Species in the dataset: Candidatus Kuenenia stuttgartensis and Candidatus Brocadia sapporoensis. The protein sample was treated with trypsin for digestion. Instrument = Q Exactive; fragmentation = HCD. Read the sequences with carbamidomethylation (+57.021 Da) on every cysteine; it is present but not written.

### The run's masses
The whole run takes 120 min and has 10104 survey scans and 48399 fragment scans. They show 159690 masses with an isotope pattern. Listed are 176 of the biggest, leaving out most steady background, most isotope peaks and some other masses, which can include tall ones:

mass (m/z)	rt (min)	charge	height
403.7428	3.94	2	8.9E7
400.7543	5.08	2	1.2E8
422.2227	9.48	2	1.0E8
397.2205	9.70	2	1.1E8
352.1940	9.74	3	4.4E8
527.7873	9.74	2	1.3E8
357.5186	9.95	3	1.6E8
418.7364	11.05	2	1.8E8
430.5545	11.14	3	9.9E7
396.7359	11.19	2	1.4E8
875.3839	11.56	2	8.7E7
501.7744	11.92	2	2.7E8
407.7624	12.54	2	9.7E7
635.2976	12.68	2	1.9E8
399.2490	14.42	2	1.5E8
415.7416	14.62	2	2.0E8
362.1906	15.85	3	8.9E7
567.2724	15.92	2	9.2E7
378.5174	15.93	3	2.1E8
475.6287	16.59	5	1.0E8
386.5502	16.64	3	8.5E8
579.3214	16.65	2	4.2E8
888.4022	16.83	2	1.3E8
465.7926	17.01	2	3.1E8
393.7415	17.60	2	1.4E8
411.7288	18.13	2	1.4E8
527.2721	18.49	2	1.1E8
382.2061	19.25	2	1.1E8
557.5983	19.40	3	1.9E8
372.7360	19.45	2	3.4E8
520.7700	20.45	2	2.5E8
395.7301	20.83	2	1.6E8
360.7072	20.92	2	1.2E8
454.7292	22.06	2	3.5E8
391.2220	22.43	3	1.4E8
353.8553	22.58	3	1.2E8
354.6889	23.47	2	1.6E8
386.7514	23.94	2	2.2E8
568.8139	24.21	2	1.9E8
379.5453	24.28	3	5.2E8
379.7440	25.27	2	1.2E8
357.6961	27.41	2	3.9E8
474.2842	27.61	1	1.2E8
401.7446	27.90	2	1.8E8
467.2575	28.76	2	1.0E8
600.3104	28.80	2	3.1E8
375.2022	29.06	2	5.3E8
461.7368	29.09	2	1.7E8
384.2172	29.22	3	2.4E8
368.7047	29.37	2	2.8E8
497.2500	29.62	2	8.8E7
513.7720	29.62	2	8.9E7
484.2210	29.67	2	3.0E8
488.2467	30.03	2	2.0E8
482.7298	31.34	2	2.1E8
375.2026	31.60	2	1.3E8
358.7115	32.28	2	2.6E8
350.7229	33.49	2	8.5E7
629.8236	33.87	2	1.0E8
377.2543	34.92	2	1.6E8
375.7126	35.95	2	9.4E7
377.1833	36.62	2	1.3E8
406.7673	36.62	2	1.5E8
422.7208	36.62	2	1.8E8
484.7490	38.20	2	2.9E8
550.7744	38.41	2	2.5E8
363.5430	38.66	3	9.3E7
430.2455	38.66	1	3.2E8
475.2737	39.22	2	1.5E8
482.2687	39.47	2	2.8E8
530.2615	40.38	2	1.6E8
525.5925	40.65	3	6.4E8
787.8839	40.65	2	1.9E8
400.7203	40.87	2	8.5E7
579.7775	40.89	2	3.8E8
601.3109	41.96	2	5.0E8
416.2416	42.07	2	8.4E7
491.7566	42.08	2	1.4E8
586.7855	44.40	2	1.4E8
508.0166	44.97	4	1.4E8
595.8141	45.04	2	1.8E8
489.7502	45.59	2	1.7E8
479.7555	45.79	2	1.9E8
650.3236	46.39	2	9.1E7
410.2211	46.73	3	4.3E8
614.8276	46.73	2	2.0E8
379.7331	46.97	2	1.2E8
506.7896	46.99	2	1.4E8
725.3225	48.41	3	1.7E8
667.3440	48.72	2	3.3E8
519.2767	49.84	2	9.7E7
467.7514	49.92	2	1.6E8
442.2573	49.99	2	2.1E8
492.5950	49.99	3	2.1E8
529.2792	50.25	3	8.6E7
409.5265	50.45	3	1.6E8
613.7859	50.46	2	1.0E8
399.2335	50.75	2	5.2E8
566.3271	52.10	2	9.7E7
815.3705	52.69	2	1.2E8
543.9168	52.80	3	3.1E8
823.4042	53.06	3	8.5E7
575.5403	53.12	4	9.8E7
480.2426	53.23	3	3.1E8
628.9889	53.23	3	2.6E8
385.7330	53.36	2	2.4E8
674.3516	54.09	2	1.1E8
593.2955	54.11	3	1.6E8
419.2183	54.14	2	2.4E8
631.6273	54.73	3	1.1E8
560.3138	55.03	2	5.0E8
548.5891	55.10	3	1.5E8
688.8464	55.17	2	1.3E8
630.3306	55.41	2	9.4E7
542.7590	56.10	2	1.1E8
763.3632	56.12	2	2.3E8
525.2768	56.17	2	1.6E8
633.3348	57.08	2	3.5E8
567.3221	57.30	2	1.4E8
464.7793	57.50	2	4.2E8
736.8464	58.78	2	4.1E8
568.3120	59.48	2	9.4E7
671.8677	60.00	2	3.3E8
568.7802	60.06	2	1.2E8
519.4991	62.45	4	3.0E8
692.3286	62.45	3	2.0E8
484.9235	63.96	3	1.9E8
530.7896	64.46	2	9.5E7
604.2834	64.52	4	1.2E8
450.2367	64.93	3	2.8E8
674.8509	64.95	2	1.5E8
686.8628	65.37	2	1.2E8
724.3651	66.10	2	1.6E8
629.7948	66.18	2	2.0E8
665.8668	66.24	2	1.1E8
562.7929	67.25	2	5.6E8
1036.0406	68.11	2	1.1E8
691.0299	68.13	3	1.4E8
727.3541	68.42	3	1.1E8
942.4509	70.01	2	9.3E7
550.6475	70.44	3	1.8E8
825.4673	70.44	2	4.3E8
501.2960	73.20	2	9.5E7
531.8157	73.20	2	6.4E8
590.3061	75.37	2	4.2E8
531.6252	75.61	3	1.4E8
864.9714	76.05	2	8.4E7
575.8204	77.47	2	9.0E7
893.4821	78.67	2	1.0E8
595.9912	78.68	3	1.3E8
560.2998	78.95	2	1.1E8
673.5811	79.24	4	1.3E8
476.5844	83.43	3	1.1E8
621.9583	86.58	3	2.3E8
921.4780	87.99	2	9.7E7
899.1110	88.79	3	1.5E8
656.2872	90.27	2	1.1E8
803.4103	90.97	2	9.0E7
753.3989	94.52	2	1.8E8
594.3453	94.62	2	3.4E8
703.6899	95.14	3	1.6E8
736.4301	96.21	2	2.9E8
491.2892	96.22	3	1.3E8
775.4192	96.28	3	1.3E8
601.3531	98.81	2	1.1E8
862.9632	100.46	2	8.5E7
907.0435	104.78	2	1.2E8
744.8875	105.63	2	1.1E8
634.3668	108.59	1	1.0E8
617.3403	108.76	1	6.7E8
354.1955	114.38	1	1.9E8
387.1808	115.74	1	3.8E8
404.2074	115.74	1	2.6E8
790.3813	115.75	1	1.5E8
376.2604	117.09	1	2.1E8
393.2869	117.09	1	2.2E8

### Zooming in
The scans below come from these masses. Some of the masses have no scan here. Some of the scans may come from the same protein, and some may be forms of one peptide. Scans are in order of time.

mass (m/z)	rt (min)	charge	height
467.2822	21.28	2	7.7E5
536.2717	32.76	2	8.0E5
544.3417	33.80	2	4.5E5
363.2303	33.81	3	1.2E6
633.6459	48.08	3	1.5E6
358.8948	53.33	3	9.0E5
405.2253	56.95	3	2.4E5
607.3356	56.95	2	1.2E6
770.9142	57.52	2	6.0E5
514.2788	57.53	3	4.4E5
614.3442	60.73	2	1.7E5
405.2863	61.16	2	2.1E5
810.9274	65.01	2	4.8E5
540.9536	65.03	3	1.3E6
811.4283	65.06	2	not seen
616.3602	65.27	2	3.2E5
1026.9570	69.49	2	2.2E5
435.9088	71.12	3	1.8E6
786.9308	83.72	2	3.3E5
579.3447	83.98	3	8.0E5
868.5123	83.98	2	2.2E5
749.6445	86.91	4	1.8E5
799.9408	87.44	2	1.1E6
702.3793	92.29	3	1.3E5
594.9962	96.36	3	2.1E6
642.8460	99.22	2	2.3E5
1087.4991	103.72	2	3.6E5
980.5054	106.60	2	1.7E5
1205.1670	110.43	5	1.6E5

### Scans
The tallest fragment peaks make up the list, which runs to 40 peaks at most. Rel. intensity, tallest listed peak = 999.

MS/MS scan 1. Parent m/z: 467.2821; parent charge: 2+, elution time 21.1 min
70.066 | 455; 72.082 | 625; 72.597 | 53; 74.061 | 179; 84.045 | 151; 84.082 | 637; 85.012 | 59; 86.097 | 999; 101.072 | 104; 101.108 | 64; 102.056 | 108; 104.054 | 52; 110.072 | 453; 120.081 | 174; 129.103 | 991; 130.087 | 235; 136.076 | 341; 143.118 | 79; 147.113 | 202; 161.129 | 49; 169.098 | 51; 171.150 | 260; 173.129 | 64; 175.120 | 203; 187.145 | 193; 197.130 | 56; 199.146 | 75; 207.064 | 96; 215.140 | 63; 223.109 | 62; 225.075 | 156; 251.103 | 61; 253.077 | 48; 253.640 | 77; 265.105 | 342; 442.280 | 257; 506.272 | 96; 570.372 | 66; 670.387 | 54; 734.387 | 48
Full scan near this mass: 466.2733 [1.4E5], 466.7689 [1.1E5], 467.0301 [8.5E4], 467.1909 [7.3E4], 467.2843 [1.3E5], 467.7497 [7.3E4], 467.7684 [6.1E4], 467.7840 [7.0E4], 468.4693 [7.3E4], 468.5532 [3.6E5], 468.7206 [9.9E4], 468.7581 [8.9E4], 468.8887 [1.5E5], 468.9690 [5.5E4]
Possible identities:
  YSLKPVAR (65%)
Source protein: Phosphoglycerate kinase (Pgk, Q1PZ80, Kuenenia stuttgartiensis), if the peptide is right
Annotated peaks: 86.097 Imm-L/I | 84.082 Imm-K-NH3 | 72.082 Imm-V | 70.066 Imm-P | 136.076 Imm-Y | 442.280 y4 | 175.120 y1 | 570.372 y5 | 101.108 Imm-K | 223.109 a2 | 251.103 b2 | 670.387 b6-H2O

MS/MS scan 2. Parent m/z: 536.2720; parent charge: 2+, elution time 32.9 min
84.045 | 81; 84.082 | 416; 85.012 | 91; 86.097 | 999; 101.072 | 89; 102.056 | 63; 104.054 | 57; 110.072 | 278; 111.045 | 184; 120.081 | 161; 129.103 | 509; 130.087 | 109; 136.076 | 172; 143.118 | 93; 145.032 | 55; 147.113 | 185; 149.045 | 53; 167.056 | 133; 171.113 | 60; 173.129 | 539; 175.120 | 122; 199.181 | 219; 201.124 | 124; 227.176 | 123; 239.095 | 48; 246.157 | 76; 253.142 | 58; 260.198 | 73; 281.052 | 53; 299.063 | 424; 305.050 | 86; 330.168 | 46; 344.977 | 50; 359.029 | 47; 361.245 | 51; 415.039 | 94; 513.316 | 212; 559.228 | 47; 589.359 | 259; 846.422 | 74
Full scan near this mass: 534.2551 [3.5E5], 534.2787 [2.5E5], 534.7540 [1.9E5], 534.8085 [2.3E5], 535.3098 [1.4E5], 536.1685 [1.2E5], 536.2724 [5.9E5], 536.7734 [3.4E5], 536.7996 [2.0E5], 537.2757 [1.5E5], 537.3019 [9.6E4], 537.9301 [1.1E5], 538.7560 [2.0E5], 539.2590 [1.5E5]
Possible identities:
  KELDYFEK (60%)
Source protein: Phosphoglycerate kinase (Pgk, Q1PZ80, Kuenenia stuttgartiensis), if the peptide is right
Annotated peaks: 86.097 Imm-L/I | 129.103 y1-H2O | 84.082 Imm-K-NH3 | 147.113 y1 | 136.076 Imm-Y | 120.081 Imm-F | 130.087 y1-NH3 | 84.045 Imm-E-H2O | 102.056 Imm-E

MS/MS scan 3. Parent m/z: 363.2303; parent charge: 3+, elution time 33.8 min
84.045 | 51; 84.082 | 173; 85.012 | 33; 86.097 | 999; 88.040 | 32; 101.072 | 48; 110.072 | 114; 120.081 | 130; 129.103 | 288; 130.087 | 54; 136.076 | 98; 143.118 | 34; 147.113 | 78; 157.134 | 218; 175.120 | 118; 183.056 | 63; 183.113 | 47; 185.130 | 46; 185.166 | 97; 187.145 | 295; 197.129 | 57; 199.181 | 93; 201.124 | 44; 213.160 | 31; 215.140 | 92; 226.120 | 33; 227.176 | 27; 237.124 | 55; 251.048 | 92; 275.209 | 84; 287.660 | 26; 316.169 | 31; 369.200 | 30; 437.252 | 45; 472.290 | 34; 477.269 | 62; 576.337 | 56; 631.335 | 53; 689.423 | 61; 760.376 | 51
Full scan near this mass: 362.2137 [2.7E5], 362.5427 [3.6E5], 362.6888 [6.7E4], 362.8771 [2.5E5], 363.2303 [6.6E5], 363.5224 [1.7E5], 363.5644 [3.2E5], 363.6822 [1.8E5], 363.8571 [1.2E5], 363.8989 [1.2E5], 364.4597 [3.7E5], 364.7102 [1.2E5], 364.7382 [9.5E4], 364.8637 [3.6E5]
Possible identities:
  ALTLLVSDKK (99%)
Source protein: Probable cytosol aminopeptidase (pepA, Q1Q646, Kuenenia stuttgartiensis)
Annotated peaks: 86.097 Imm-L/I | 187.145 int LT-CO | 129.103 y1-H2O | 157.134 a2 | 84.082 Imm-K-NH3 | 185.166 int LV-CO | 199.181 int LL-CO | 215.140 int LT | 275.209 y2 | 147.113 y1 | 477.269 y4 | 689.423 y6 | 197.129 int LT-H2O | 576.337 y5 | 130.087 y1-NH3 | 185.130 b2 | 88.040 Imm-D | 213.160 int LV | 227.176 int LL

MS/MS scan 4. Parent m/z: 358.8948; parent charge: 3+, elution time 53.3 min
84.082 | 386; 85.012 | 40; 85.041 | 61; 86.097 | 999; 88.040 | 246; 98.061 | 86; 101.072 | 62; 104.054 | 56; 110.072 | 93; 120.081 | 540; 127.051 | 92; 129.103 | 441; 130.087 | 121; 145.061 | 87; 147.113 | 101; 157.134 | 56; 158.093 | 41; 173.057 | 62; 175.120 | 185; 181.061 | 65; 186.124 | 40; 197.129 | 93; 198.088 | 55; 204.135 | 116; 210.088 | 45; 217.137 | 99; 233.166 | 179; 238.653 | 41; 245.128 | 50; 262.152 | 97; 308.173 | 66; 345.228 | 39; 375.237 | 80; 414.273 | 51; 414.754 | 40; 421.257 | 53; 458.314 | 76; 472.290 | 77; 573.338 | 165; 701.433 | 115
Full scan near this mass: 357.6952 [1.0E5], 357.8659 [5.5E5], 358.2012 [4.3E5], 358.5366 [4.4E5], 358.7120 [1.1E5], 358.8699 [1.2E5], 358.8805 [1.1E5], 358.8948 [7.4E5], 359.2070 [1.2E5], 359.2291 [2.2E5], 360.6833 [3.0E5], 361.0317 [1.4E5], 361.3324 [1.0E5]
Possible identities:
  LFIKDLAVR (99%)
Source protein: Phosphoglycerate kinase (Pgk, Q1PZ80, Kuenenia stuttgartiensis)
Annotated peaks: 86.097 Imm-L/I | 120.081 Imm-F | 84.082 Imm-K-NH3 | 88.040 Imm-D | 175.120 y1 | 233.166 a2 | 573.338 y5 | 701.433 y6 | 472.290 y8-H2O++ | 458.314 y4 | 158.093 y1-NH3 | 345.228 y3

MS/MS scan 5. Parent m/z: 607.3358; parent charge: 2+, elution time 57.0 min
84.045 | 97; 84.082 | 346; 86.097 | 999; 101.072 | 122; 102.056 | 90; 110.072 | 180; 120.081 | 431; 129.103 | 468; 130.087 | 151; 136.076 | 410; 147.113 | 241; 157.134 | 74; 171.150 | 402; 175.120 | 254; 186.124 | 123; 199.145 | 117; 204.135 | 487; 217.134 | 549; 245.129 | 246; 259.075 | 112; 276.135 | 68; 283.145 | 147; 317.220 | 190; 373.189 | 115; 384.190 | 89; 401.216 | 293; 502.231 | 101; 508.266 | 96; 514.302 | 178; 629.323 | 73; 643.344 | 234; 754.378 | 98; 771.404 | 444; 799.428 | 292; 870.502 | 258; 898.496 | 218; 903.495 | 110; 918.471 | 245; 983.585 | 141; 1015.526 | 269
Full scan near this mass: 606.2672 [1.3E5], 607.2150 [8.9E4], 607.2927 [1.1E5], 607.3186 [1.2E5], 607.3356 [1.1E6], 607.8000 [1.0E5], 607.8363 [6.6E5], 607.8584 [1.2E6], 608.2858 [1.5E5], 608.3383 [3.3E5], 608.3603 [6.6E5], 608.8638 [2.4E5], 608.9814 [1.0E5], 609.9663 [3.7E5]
Possible identities:
  VVPFQEIPER (99%)
Source protein: Phosphoglycerate kinase (Pgk, Q1PZ80, Kuenenia stuttgartiensis)
Annotated peaks: 86.097 Imm-L/I | 217.134 int PF-CO | 771.404 y6 | 120.081 Imm-F | 171.150 a2 | 401.216 y3 | 1015.526 y8 | 175.120 y1 | 245.129 int PF | 918.471 y7 | 643.344 y5 | 514.302 y4 | 101.072 Imm-Q | 199.145 b2 | 373.189 int PFQ | 502.231 int PFQE | 754.378 y6-NH3 | 84.045 Imm-E-H2O | 508.266 y8++ | 102.056 Imm-E | 384.190 y3-NH3 | 276.135 int FQ

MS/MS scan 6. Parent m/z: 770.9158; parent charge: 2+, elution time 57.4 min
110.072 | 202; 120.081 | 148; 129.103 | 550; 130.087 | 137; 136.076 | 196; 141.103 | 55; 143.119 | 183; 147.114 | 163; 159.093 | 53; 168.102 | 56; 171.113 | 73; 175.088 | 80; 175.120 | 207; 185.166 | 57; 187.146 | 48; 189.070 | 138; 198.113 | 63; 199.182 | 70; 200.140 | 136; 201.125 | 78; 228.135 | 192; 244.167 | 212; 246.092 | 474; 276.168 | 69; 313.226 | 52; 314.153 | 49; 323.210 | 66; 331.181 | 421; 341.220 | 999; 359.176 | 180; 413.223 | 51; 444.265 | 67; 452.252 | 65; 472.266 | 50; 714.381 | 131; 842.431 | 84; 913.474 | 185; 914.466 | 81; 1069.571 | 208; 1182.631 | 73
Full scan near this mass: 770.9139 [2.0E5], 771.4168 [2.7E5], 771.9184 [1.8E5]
Possible identities:
  MGGILGVAQGSTQPPK (99%)
Source protein: Probable cytosol aminopeptidase (pepA, Q1Q646, Kuenenia stuttgartiensis)
Annotated peaks: 341.220 y3 | 129.103 y1-H2O | 246.092 b3 | 331.181 a4 | 244.167 y2 | 1069.571 y11 | 228.135 int GGI | 913.474 y9 | 143.119 int GI-CO | 359.176 b4 | 147.114 y1 | 189.070 b2 | 130.087 y1-NH3 | 714.381 y7 | 842.431 y8 | 171.113 int GI | 444.265 a5 | 323.210 y3-H2O | 452.252 y4-NH3 | 472.266 b5

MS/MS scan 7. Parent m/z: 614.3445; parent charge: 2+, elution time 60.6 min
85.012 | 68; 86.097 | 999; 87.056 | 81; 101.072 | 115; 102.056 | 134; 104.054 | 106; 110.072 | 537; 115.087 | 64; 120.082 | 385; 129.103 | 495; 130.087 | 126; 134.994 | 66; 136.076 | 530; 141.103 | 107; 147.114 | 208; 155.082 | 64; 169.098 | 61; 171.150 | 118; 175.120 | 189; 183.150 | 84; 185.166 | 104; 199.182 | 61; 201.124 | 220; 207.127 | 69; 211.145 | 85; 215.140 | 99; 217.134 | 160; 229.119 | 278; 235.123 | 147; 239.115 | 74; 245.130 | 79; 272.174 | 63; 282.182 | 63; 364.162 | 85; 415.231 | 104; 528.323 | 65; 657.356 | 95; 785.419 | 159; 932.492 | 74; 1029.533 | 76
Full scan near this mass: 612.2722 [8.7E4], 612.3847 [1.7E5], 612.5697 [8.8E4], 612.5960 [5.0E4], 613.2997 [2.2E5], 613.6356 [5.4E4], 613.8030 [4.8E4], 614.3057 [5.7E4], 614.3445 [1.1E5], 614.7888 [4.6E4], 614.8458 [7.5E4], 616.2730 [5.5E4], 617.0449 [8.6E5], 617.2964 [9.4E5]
Compared with scan 5, the neutral mass is about 14.02 Da heavier. The peaks in common include that scan's y1. Shifted by that mass: that scan's y3 to 415.231, y4 to 528.323, y5 to 657.356, y6 to 785.419, y7 to 932.492.
Possible identities:
  VVPFQEIPE[Methyl]R (70%)
Source protein: Phosphoglycerate kinase (Pgk, Q1PZ80, Kuenenia stuttgartiensis), if the peptide is right
Annotated peaks: 86.097 Imm-L/I | 120.082 Imm-F | 175.120 y1 | 785.419 y6 | 102.056 Imm-E | 171.150 a2 | 101.072 Imm-Q | 415.231 y3 | 657.356 y5 | 1029.533 y8 | 932.492 y7 | 528.323 y4

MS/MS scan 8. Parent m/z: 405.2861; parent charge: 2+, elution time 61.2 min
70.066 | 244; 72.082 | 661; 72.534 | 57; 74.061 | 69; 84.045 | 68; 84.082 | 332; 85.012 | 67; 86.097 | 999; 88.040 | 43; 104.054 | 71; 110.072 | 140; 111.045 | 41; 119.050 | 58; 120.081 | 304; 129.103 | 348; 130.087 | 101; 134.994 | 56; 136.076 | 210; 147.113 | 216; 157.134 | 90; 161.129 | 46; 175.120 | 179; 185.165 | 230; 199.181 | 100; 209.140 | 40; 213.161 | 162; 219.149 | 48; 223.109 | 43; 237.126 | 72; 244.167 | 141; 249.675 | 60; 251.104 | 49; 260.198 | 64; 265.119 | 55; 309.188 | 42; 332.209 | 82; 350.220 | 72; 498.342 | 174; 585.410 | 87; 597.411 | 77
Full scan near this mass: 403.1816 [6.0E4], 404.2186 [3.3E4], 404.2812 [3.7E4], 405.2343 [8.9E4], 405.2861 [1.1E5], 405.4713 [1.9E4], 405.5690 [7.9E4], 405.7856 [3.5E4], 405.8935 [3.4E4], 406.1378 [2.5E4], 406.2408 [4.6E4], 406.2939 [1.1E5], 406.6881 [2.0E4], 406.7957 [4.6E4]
Possible identities:
  LVVPLLR (85%)
Source protein: site-specific DNA-methyltransferase (adenine-specific) (KsCSTR_25350, A0A2C9CLA9, Kuenenia stuttgartiensis)
Annotated peaks: 86.097 Imm-L/I | 72.082 Imm-V | 70.066 Imm-P | 185.165 a2 | 175.120 y1 | 498.342 y4 | 213.161 b2 | 597.411 y5 | 249.675 y4++

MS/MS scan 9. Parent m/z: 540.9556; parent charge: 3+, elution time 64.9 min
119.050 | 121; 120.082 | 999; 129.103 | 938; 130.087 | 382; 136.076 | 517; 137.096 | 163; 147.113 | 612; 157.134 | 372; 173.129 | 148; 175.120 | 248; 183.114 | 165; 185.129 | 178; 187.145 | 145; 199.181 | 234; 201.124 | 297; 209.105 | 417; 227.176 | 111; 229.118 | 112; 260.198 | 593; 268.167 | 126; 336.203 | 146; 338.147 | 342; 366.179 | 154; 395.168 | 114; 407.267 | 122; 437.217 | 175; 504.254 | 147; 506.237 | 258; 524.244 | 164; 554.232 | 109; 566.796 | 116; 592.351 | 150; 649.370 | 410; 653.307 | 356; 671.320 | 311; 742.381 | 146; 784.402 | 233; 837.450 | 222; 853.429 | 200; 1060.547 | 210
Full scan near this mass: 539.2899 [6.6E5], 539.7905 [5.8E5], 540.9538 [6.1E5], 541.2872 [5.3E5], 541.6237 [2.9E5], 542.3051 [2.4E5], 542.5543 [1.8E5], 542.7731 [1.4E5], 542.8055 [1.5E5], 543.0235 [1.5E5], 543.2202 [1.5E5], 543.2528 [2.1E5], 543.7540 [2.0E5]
Possible identities:
  AHEVSFISTGGGAFLK (99%)
Source protein: Phosphoglycerate kinase (Pgk, Q1PZ80, Kuenenia stuttgartiensis)
Annotated peaks: 120.082 Imm-F | 129.103 y1-H2O | 147.113 y1 | 260.198 y2 | 209.105 b2 | 649.370 y7 | 130.087 y1-NH3 | 653.307 b6-H2O | 338.147 b3 | 671.320 b6 | 201.124 int IS | 506.237 b5-H2O | 784.402 b7 | 837.450 y9 | 853.429 b8-H2O | 437.217 b4 | 183.114 int IS-H2O | 524.244 b5 | 366.179 int HEV | 592.351 y6 | 173.129 int IS-CO | 268.167 y5++ | 407.267 y3 | 229.118 int EV

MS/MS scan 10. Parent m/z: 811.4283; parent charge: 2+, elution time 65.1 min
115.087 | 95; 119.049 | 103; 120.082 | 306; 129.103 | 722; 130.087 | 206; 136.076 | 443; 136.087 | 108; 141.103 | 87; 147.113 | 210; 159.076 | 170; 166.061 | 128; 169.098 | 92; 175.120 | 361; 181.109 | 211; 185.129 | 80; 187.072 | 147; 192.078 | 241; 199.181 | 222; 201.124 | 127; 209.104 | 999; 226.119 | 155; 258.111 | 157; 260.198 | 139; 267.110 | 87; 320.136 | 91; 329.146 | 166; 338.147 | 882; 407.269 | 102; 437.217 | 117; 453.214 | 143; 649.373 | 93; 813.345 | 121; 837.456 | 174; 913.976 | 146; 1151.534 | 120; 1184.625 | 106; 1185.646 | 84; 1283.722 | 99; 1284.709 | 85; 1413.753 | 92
Possible identities:
  AHEVSFISTGGGAFLK as its M+1 isotope (99%)
Source protein: Phosphoglycerate kinase (Pgk, Q1PZ80, Kuenenia stuttgartiensis)
Annotated peaks: 209.104 b2 | 338.147 b3 | 129.103 y1-H2O | 120.082 Imm-F | 181.109 a2 | 147.113 y1 | 130.087 y1-NH3 | 837.456 y9 | 159.076 int TG | 453.214 int HEVS | 260.198 y2 | 201.124 int IS | 437.217 b4 | 1184.625 y12 | 407.269 y3 | 1283.722 y13 | 649.373 y7 | 320.136 b3-H2O | 267.110 int HE

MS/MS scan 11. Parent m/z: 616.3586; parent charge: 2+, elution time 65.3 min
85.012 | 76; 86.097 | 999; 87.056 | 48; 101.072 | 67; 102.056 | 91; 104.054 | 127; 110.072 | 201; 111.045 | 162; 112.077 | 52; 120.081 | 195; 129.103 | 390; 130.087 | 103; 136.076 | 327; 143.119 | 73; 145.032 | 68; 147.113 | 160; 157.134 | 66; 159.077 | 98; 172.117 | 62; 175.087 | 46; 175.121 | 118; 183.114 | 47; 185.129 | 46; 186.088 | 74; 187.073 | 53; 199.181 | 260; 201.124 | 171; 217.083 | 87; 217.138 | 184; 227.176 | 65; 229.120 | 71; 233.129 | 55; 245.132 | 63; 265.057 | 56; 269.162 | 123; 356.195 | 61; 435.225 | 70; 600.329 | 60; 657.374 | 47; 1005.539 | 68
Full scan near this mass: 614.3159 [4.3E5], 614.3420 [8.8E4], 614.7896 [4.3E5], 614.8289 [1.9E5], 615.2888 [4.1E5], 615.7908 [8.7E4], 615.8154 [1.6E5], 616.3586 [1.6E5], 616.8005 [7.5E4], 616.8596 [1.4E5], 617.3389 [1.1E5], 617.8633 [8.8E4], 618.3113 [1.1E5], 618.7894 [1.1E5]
Possible identities:
  IIGQVENAFIK (60%)
Source protein: site-specific DNA-methyltransferase (adenine-specific) (KsCSTR_25350, A0A2C9CLA9, Kuenenia stuttgartiensis), if the peptide is right
Annotated peaks: 86.097 Imm-L/I | 129.103 y1-H2O | 199.181 a2 | 120.081 Imm-F | 147.113 y1 | 130.087 y1-NH3 | 102.056 Imm-E | 1005.539 y9 | 101.072 Imm-Q | 227.176 b2 | 87.056 Imm-N

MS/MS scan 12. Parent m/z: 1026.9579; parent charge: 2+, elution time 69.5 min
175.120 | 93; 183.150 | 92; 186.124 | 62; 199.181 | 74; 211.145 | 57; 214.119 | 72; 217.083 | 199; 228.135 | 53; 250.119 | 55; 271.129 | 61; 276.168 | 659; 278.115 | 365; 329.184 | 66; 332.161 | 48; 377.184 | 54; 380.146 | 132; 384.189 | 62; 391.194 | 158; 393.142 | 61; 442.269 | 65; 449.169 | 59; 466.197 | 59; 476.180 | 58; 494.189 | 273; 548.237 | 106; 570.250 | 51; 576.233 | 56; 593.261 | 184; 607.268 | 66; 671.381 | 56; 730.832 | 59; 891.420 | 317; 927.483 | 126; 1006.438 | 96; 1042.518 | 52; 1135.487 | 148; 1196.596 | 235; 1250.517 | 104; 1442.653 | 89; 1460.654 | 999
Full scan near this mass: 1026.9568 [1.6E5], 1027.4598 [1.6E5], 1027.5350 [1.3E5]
Possible identities:
  TDYNVPLDEDGNITDDTR (99%)
Source protein: Phosphoglycerate kinase (Pgk, Q1PZ80, Kuenenia stuttgartiensis)
Annotated peaks: 1460.654 y13 | 276.168 y2 | 278.115 int YN | 891.420 y8 | 494.189 b4 | 217.083 b2 | 593.261 b5 | 391.194 y3 | 1135.487 y10 | 380.146 b3 | 1250.517 y11 | 1006.438 y9 | 175.120 y1 | 183.150 int PL-CO | 1442.653 y13-H2O | 214.119 int NV | 329.184 int NIT | 607.268 y5 | 186.124 int NV-CO | 393.142 int DYN | 466.197 a4 | 730.832 y13++ | 476.180 b4-H2O | 211.145 int PL | 576.233 b5-NH3 | 250.119 int YN-CO | 377.184 int YNV | 228.135 int NI

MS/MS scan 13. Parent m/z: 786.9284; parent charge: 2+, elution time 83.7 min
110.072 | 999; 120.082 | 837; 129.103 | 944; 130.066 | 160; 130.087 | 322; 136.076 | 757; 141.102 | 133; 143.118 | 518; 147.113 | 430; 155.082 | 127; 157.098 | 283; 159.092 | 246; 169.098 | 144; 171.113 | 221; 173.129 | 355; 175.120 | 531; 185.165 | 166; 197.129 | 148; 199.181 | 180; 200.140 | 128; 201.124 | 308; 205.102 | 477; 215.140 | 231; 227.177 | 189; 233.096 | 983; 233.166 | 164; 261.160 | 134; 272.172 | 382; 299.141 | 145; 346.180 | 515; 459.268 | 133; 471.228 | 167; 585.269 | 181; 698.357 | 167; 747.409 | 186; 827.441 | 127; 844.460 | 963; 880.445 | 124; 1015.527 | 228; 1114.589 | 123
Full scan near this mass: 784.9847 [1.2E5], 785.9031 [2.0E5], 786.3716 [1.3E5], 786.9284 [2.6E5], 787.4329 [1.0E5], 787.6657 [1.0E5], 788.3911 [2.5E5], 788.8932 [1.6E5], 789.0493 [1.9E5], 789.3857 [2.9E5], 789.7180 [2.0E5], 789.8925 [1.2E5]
Possible identities:
  TMILVGNPPFENIK (99%)
Source protein: site-specific DNA-methyltransferase (adenine-specific) (KsCSTR_25350, A0A2C9CLA9, Kuenenia stuttgartiensis)
Annotated peaks: 233.096 b2 | 844.460 y7 | 129.103 y1-H2O | 120.082 Imm-F | 346.180 b3 | 205.102 a2 | 147.113 y1 | 130.087 y1-NH3 | 1015.527 y9 | 747.409 y6 | 585.269 int PPFEN | 698.357 int PPFENI | 471.228 int PPFE | 459.268 b4 | 827.441 y7-NH3 | 1114.589 y10

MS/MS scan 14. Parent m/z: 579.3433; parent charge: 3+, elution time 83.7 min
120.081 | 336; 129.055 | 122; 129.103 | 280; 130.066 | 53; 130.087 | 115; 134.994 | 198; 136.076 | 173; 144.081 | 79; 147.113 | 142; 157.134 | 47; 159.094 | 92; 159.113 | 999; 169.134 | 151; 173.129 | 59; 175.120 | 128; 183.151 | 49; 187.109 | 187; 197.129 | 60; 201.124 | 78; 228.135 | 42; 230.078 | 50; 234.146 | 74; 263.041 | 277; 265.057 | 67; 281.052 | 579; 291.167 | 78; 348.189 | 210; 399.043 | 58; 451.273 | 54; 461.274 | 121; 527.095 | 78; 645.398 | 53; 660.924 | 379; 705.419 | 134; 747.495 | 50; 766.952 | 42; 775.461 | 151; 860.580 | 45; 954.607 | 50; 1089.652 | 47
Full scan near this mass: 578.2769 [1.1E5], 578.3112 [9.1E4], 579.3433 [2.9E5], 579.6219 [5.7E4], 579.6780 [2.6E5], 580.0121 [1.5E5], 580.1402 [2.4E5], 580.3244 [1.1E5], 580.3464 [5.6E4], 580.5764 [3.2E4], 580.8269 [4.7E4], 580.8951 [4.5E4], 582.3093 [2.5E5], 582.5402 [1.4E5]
Possible identities:
  SVNDPIRPVIAILGGSK (99%)
Source protein: Phosphoglycerate kinase (Pgk, Q1PZ80, Kuenenia stuttgartiensis)
Annotated peaks: 159.113 a2 | 660.924 y13++ | 129.103 y1-H2O | 348.189 y4 | 187.109 b2 | 775.461 y15++ | 169.134 int PV-CO | 147.113 y1 | 461.274 y5 | 130.087 y1-NH3 | 291.167 y3 | 234.146 y2 | 197.129 int PV | 645.398 y7 | 230.078 int ND | 954.607 y10 | 228.135 int LGG | 766.952 y15-NH3++

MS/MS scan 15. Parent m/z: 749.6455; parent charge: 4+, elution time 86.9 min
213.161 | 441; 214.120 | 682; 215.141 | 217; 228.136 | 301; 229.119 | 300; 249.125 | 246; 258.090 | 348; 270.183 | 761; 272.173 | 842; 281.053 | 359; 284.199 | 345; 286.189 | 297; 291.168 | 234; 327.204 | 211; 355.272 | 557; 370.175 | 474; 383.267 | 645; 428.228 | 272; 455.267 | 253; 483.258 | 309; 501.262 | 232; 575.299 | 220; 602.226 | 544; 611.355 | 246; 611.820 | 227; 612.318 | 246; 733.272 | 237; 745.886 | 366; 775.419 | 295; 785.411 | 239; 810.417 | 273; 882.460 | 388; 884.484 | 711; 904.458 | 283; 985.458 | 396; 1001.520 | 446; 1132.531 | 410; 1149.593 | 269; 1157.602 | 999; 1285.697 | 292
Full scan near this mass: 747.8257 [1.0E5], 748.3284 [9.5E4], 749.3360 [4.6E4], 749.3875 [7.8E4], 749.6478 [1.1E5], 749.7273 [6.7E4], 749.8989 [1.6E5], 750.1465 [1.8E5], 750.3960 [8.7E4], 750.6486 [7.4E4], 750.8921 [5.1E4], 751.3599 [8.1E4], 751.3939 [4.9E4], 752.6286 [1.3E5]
Possible identities:
  IVGLIPCTENMPGGSAIKPGDIVTFHSGK (90%)
Source protein: Probable cytosol aminopeptidase (pepA, Q1Q646, Kuenenia stuttgartiensis)
Annotated peaks: 1157.602 y11 | 270.183 b3 | 884.484 y18++ | 383.267 b4 | 355.272 a4 | 602.226 int PCTEN | 370.175 int PGGSA | 213.161 b2 | 284.199 int GLI | 483.258 int PGGSAI | 775.419 y7 | 1285.697 y12 | 428.228 y4 | 733.272 int PCTENM | 291.168 y3 | 575.299 y5

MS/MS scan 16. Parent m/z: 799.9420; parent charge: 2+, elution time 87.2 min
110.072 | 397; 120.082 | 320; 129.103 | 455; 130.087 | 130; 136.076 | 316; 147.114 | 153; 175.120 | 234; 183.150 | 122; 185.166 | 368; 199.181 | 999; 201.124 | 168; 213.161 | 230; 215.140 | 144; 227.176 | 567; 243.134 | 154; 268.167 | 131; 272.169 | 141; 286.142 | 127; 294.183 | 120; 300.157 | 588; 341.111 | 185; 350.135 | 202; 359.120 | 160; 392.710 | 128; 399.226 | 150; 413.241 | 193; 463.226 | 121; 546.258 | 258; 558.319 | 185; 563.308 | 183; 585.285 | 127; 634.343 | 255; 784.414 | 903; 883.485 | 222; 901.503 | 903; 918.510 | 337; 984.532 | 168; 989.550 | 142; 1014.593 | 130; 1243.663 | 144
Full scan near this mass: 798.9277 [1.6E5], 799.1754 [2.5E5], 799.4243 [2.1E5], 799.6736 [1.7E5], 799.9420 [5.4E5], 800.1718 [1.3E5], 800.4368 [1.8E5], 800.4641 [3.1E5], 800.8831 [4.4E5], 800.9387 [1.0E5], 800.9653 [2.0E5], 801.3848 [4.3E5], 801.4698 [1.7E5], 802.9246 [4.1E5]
Possible identities:
  LLEGGDLPGIASLTDK (99%)
Source protein: Phosphoglycerate kinase (Pgk, Q1PZ80, Kuenenia stuttgartiensis)
Annotated peaks: 199.181 a2 | 901.503 y9 | 300.157 int LEG | 227.176 b2 | 129.103 y1-H2O | 634.343 y6 | 883.485 y9-H2O | 413.241 b4 | 563.308 y5 | 359.120 int EGGD | 147.114 y1 | 1243.663 y13 | 268.167 int LPG | 1014.593 y10 | 130.087 y1-NH3 | 286.142 int GDL | 585.285 b6

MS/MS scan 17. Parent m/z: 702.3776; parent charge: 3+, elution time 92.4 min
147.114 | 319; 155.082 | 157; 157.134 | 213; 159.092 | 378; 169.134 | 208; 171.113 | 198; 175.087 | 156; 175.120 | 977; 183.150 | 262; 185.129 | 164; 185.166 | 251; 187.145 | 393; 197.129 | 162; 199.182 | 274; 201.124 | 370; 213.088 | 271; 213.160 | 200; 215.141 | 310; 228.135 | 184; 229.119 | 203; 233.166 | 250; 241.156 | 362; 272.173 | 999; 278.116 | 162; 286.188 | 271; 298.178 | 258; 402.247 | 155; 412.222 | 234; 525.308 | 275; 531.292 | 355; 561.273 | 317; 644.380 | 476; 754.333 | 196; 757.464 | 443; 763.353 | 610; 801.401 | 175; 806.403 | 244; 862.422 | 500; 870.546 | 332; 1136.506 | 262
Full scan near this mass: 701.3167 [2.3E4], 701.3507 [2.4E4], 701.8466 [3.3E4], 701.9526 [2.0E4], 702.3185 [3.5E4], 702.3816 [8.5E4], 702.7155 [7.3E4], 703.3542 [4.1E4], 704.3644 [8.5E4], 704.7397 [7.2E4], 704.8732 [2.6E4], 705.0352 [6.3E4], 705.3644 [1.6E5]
Possible identities:
  KQVEAMNYGDVLLLENLR (90%)
Source protein: Phosphoglycerate kinase (Pgk, Q1PZ80, Kuenenia stuttgartiensis)
Annotated peaks: 175.120 y1 | 644.380 y5 | 757.464 y6 | 531.292 y4 | 870.546 y7 | 1136.506 b10 | 801.401 b7 | 402.247 y3

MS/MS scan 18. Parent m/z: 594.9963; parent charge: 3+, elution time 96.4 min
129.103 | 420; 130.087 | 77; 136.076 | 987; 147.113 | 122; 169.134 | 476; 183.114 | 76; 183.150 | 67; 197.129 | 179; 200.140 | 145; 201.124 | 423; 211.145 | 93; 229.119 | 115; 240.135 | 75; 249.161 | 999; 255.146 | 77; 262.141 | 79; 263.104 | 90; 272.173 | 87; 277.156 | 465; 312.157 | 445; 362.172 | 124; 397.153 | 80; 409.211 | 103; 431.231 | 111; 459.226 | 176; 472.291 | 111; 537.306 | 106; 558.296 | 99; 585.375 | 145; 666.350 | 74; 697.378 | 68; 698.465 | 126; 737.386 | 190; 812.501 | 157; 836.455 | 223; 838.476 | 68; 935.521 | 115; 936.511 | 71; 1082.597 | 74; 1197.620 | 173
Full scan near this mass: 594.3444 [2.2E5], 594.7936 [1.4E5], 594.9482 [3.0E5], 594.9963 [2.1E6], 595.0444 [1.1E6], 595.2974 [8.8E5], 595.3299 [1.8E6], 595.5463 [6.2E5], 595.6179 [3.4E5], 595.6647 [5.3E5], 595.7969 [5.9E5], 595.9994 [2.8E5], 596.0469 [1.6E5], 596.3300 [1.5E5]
Possible identities:
  LYLPVDFVVAEKFDK (99%)
Source protein: Phosphoglycerate kinase (Pgk, Q1PZ80, Kuenenia stuttgartiensis)
Annotated peaks: 249.161 a2 | 136.076 Imm-Y | 169.134 int PV-CO | 277.156 b2 | 312.157 int PVD | 129.103 y1-H2O | 836.455 y7 | 737.386 y6 | 197.129 int PV | 459.226 int PVDF | 1197.620 y10 | 362.172 int VDF | 147.113 y1 | 935.521 y8 | 537.306 y4 | 409.211 y3 | 558.296 int PVDFV | 211.145 int LP | 263.104 int DF | 262.141 y2 | 130.087 y1-NH3 | 1082.597 y9 | 666.350 y5 | 697.378 y12++ | 183.150 int LP-CO

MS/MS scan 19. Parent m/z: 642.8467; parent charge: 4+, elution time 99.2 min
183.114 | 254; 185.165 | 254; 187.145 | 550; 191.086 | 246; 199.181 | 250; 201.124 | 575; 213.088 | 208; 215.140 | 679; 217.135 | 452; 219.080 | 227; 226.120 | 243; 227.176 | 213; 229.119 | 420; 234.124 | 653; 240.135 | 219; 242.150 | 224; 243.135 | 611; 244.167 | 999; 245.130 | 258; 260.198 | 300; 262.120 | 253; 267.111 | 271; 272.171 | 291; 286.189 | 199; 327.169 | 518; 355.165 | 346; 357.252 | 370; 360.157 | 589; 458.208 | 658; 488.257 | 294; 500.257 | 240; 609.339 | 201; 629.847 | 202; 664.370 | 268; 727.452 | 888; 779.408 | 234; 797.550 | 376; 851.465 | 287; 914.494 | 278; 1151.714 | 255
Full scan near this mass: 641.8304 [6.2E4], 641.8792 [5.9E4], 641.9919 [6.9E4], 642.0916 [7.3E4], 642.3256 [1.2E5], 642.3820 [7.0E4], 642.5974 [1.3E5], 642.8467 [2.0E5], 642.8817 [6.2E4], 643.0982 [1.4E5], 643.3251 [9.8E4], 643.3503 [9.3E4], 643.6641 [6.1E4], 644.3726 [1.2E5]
Possible identities:
  KIHETLEPFDVSFNHAISELLK as its M+1 isotope (60%)
Source protein: Probable cytosol aminopeptidase (pepA, Q1Q646, Kuenenia stuttgartiensis), if the peptide is right
Annotated peaks: 187.145 y3++ | 260.198 y2 | 851.465 b7 | 629.847 y11++ | 609.339 b5

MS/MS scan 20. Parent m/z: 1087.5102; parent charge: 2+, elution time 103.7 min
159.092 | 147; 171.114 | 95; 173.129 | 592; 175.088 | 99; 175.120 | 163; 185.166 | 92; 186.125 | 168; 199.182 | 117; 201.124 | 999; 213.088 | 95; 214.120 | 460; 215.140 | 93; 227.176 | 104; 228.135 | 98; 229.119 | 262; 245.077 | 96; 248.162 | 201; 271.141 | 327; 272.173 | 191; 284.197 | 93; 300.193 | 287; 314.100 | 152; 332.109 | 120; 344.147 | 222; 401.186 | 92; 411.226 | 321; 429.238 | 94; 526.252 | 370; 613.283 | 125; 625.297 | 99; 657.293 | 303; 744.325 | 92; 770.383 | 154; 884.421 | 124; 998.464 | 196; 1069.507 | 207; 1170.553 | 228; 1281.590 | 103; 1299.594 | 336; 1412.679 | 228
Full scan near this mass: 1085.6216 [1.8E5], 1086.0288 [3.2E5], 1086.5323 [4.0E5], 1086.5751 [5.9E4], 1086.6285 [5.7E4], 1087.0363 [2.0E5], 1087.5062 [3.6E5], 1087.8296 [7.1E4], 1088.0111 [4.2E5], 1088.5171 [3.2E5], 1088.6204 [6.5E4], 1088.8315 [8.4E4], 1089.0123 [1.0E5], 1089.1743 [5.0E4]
Possible identities:
  SLVEDSMIETANNLMDYTK (99%)
Source protein: Phosphoglycerate kinase (Pgk, Q1PZ80, Kuenenia stuttgartiensis)
Annotated peaks: 201.124 b2 | 173.129 a2 | 526.252 y4 | 1299.594 y11 | 411.226 y3 | 657.293 y5 | 300.193 b3 | 229.119 int VE | 1170.553 y10 | 1412.679 y12 | 344.147 int VED | 1069.507 y9 | 248.162 y2 | 998.464 y8 | 770.383 y6 | 314.100 int EDS-H2O | 613.283 b6-H2O | 884.421 y7 | 332.109 int EDS | 1281.590 y11-H2O | 228.135 int NL | 245.077 int ED | 429.238 b4 | 744.325 b7-H2O

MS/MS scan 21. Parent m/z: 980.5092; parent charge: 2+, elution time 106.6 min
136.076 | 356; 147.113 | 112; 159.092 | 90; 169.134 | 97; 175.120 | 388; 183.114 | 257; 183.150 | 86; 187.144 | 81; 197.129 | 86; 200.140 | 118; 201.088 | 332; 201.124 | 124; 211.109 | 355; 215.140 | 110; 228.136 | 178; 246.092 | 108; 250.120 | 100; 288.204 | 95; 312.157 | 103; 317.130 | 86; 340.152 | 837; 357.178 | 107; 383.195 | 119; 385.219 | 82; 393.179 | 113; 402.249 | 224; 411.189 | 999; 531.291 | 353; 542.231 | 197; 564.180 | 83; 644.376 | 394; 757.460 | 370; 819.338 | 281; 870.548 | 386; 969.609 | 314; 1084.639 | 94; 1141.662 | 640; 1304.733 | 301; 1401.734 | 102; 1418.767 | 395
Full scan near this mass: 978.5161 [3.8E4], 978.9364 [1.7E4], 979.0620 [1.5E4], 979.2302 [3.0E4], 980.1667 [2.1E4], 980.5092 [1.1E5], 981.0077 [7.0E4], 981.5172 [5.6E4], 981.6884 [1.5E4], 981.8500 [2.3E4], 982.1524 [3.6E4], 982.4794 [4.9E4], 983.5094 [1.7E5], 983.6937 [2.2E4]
Compared with scan 17, the neutral mass is about 145.11 Da lighter. Shared peaks include that scan's y1, y3, y4, y5, y6 and y7.
Possible identities:
  [Gln->pyro-Glu]-QVEAMNYGDVLLLENLR (90%)
Source protein: Phosphoglycerate kinase (Pgk, Q1PZ80, Kuenenia stuttgartiensis)
Annotated peaks: 411.189 b4 | 340.152 b3 | 1141.662 y10 | 1418.767 y12 | 644.376 y5 | 175.120 y1 | 870.548 y7 | 757.460 y6 | 136.076 Imm-Y | 211.109 b2 | 531.291 y4 | 201.088 int EA | 969.609 y8 | 1304.733 y11 | 819.338 b7 | 183.114 a2 | 402.249 y3 | 542.231 b5 | 228.136 int NL | 383.195 a4 | 200.140 int NL-CO | 393.179 b4-H2O | 246.092 int MN | 357.178 int LEN | 312.157 a3 | 1401.734 y12-NH3 | 288.204 y2 | 1084.639 y9 | 317.130 int AMN | 385.219 y3-NH3

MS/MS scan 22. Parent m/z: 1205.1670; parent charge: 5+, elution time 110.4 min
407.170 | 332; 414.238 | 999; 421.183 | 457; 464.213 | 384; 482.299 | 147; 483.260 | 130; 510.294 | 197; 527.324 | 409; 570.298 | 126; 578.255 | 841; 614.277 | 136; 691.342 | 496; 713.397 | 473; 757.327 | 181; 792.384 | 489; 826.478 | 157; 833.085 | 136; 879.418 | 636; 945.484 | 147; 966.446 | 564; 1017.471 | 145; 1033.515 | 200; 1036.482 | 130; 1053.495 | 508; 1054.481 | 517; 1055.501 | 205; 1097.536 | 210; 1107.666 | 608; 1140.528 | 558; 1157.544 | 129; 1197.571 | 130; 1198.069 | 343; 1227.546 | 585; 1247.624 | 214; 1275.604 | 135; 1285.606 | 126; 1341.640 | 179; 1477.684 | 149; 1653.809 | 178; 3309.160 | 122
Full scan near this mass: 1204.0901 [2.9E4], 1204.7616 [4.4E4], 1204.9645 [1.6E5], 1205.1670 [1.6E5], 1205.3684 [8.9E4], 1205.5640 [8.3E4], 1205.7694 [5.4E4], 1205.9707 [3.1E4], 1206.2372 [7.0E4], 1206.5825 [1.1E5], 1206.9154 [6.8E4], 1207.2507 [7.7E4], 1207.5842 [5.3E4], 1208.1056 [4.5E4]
Possible identities: not identified

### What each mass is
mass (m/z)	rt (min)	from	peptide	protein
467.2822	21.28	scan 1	YSLKPVAR (uncertain)	Pgk, if the peptide is right
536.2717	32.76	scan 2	KELDYFEK (uncertain)	Pgk, if the peptide is right
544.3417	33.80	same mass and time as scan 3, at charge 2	ALTLLVSDKK	pepA
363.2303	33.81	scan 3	ALTLLVSDKK	pepA
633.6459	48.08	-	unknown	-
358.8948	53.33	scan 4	LFIKDLAVR	Pgk
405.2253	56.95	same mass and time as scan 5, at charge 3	VVPFQEIPER	Pgk
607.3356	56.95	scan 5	VVPFQEIPER	Pgk
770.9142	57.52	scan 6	MGGILGVAQGSTQPPK	pepA
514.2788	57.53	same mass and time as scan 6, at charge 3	MGGILGVAQGSTQPPK	pepA
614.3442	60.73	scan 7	VVPFQEIPE[Methyl]R (uncertain)	Pgk, if the peptide is right
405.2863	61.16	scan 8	LVVPLLR	site-specific DNA-methyltransferase (adenine-specific) (A0A2C9CLA9)
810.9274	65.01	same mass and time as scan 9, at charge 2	AHEVSFISTGGGAFLK	Pgk
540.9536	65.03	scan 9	AHEVSFISTGGGAFLK	Pgk
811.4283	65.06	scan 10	AHEVSFISTGGGAFLK as its M+1 isotope	Pgk
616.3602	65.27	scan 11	IIGQVENAFIK (uncertain)	site-specific DNA-methyltransferase (adenine-specific) (A0A2C9CLA9), if the peptide is right
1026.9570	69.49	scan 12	TDYNVPLDEDGNITDDTR	Pgk
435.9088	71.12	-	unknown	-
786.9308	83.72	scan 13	TMILVGNPPFENIK	site-specific DNA-methyltransferase (adenine-specific) (A0A2C9CLA9)
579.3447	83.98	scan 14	SVNDPIRPVIAILGGSK	Pgk
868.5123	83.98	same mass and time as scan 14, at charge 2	SVNDPIRPVIAILGGSK	Pgk
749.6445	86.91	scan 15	IVGLIPCTENMPGGSAIKPGDIVTFHSGK	pepA
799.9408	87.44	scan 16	LLEGGDLPGIASLTDK	Pgk
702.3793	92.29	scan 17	KQVEAMNYGDVLLLENLR	Pgk
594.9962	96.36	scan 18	LYLPVDFVVAEKFDK	Pgk
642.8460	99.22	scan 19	KIHETLEPFDVSFNHAISELLK as its M+1 isotope (uncertain)	pepA, if the peptide is right
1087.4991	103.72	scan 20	SLVEDSMIETANNLMDYTK	Pgk
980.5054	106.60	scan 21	[Gln->pyro-Glu]-QVEAMNYGDVLLLENLR	Pgk
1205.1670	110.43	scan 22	unknown	-

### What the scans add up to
- Scans 3, 6 and 15: 3 peptides of Probable cytosol aminopeptidase (pepA, Q1Q646, Kuenenia stuttgartiensis). These scans cover residues 157-166, 232-247 and 314-342 of its 505 residues. Scan 19 may belong here too.
- Scans 4, 5, 9, 10, 12, 14, 16, 17, 18, 20 and 21: 10 peptides of Phosphoglycerate kinase (Pgk, Q1PZ80, Kuenenia stuttgartiensis). These scans cover residues 4-12, 20-37, 103-120, 183-199, 238-256, 262-276, 282-291 and 364-395 of its 397 residues. Scans 1, 2 and 7 may belong here too.
- Scans 8 and 13: 2 peptides of site-specific DNA-methyltransferase (adenine-specific) (KsCSTR_25350, A0A2C9CLA9, Kuenenia stuttgartiensis). These scans cover residues 422-435 and 560-566 of its 855 residues. Scan 11 may belong here too.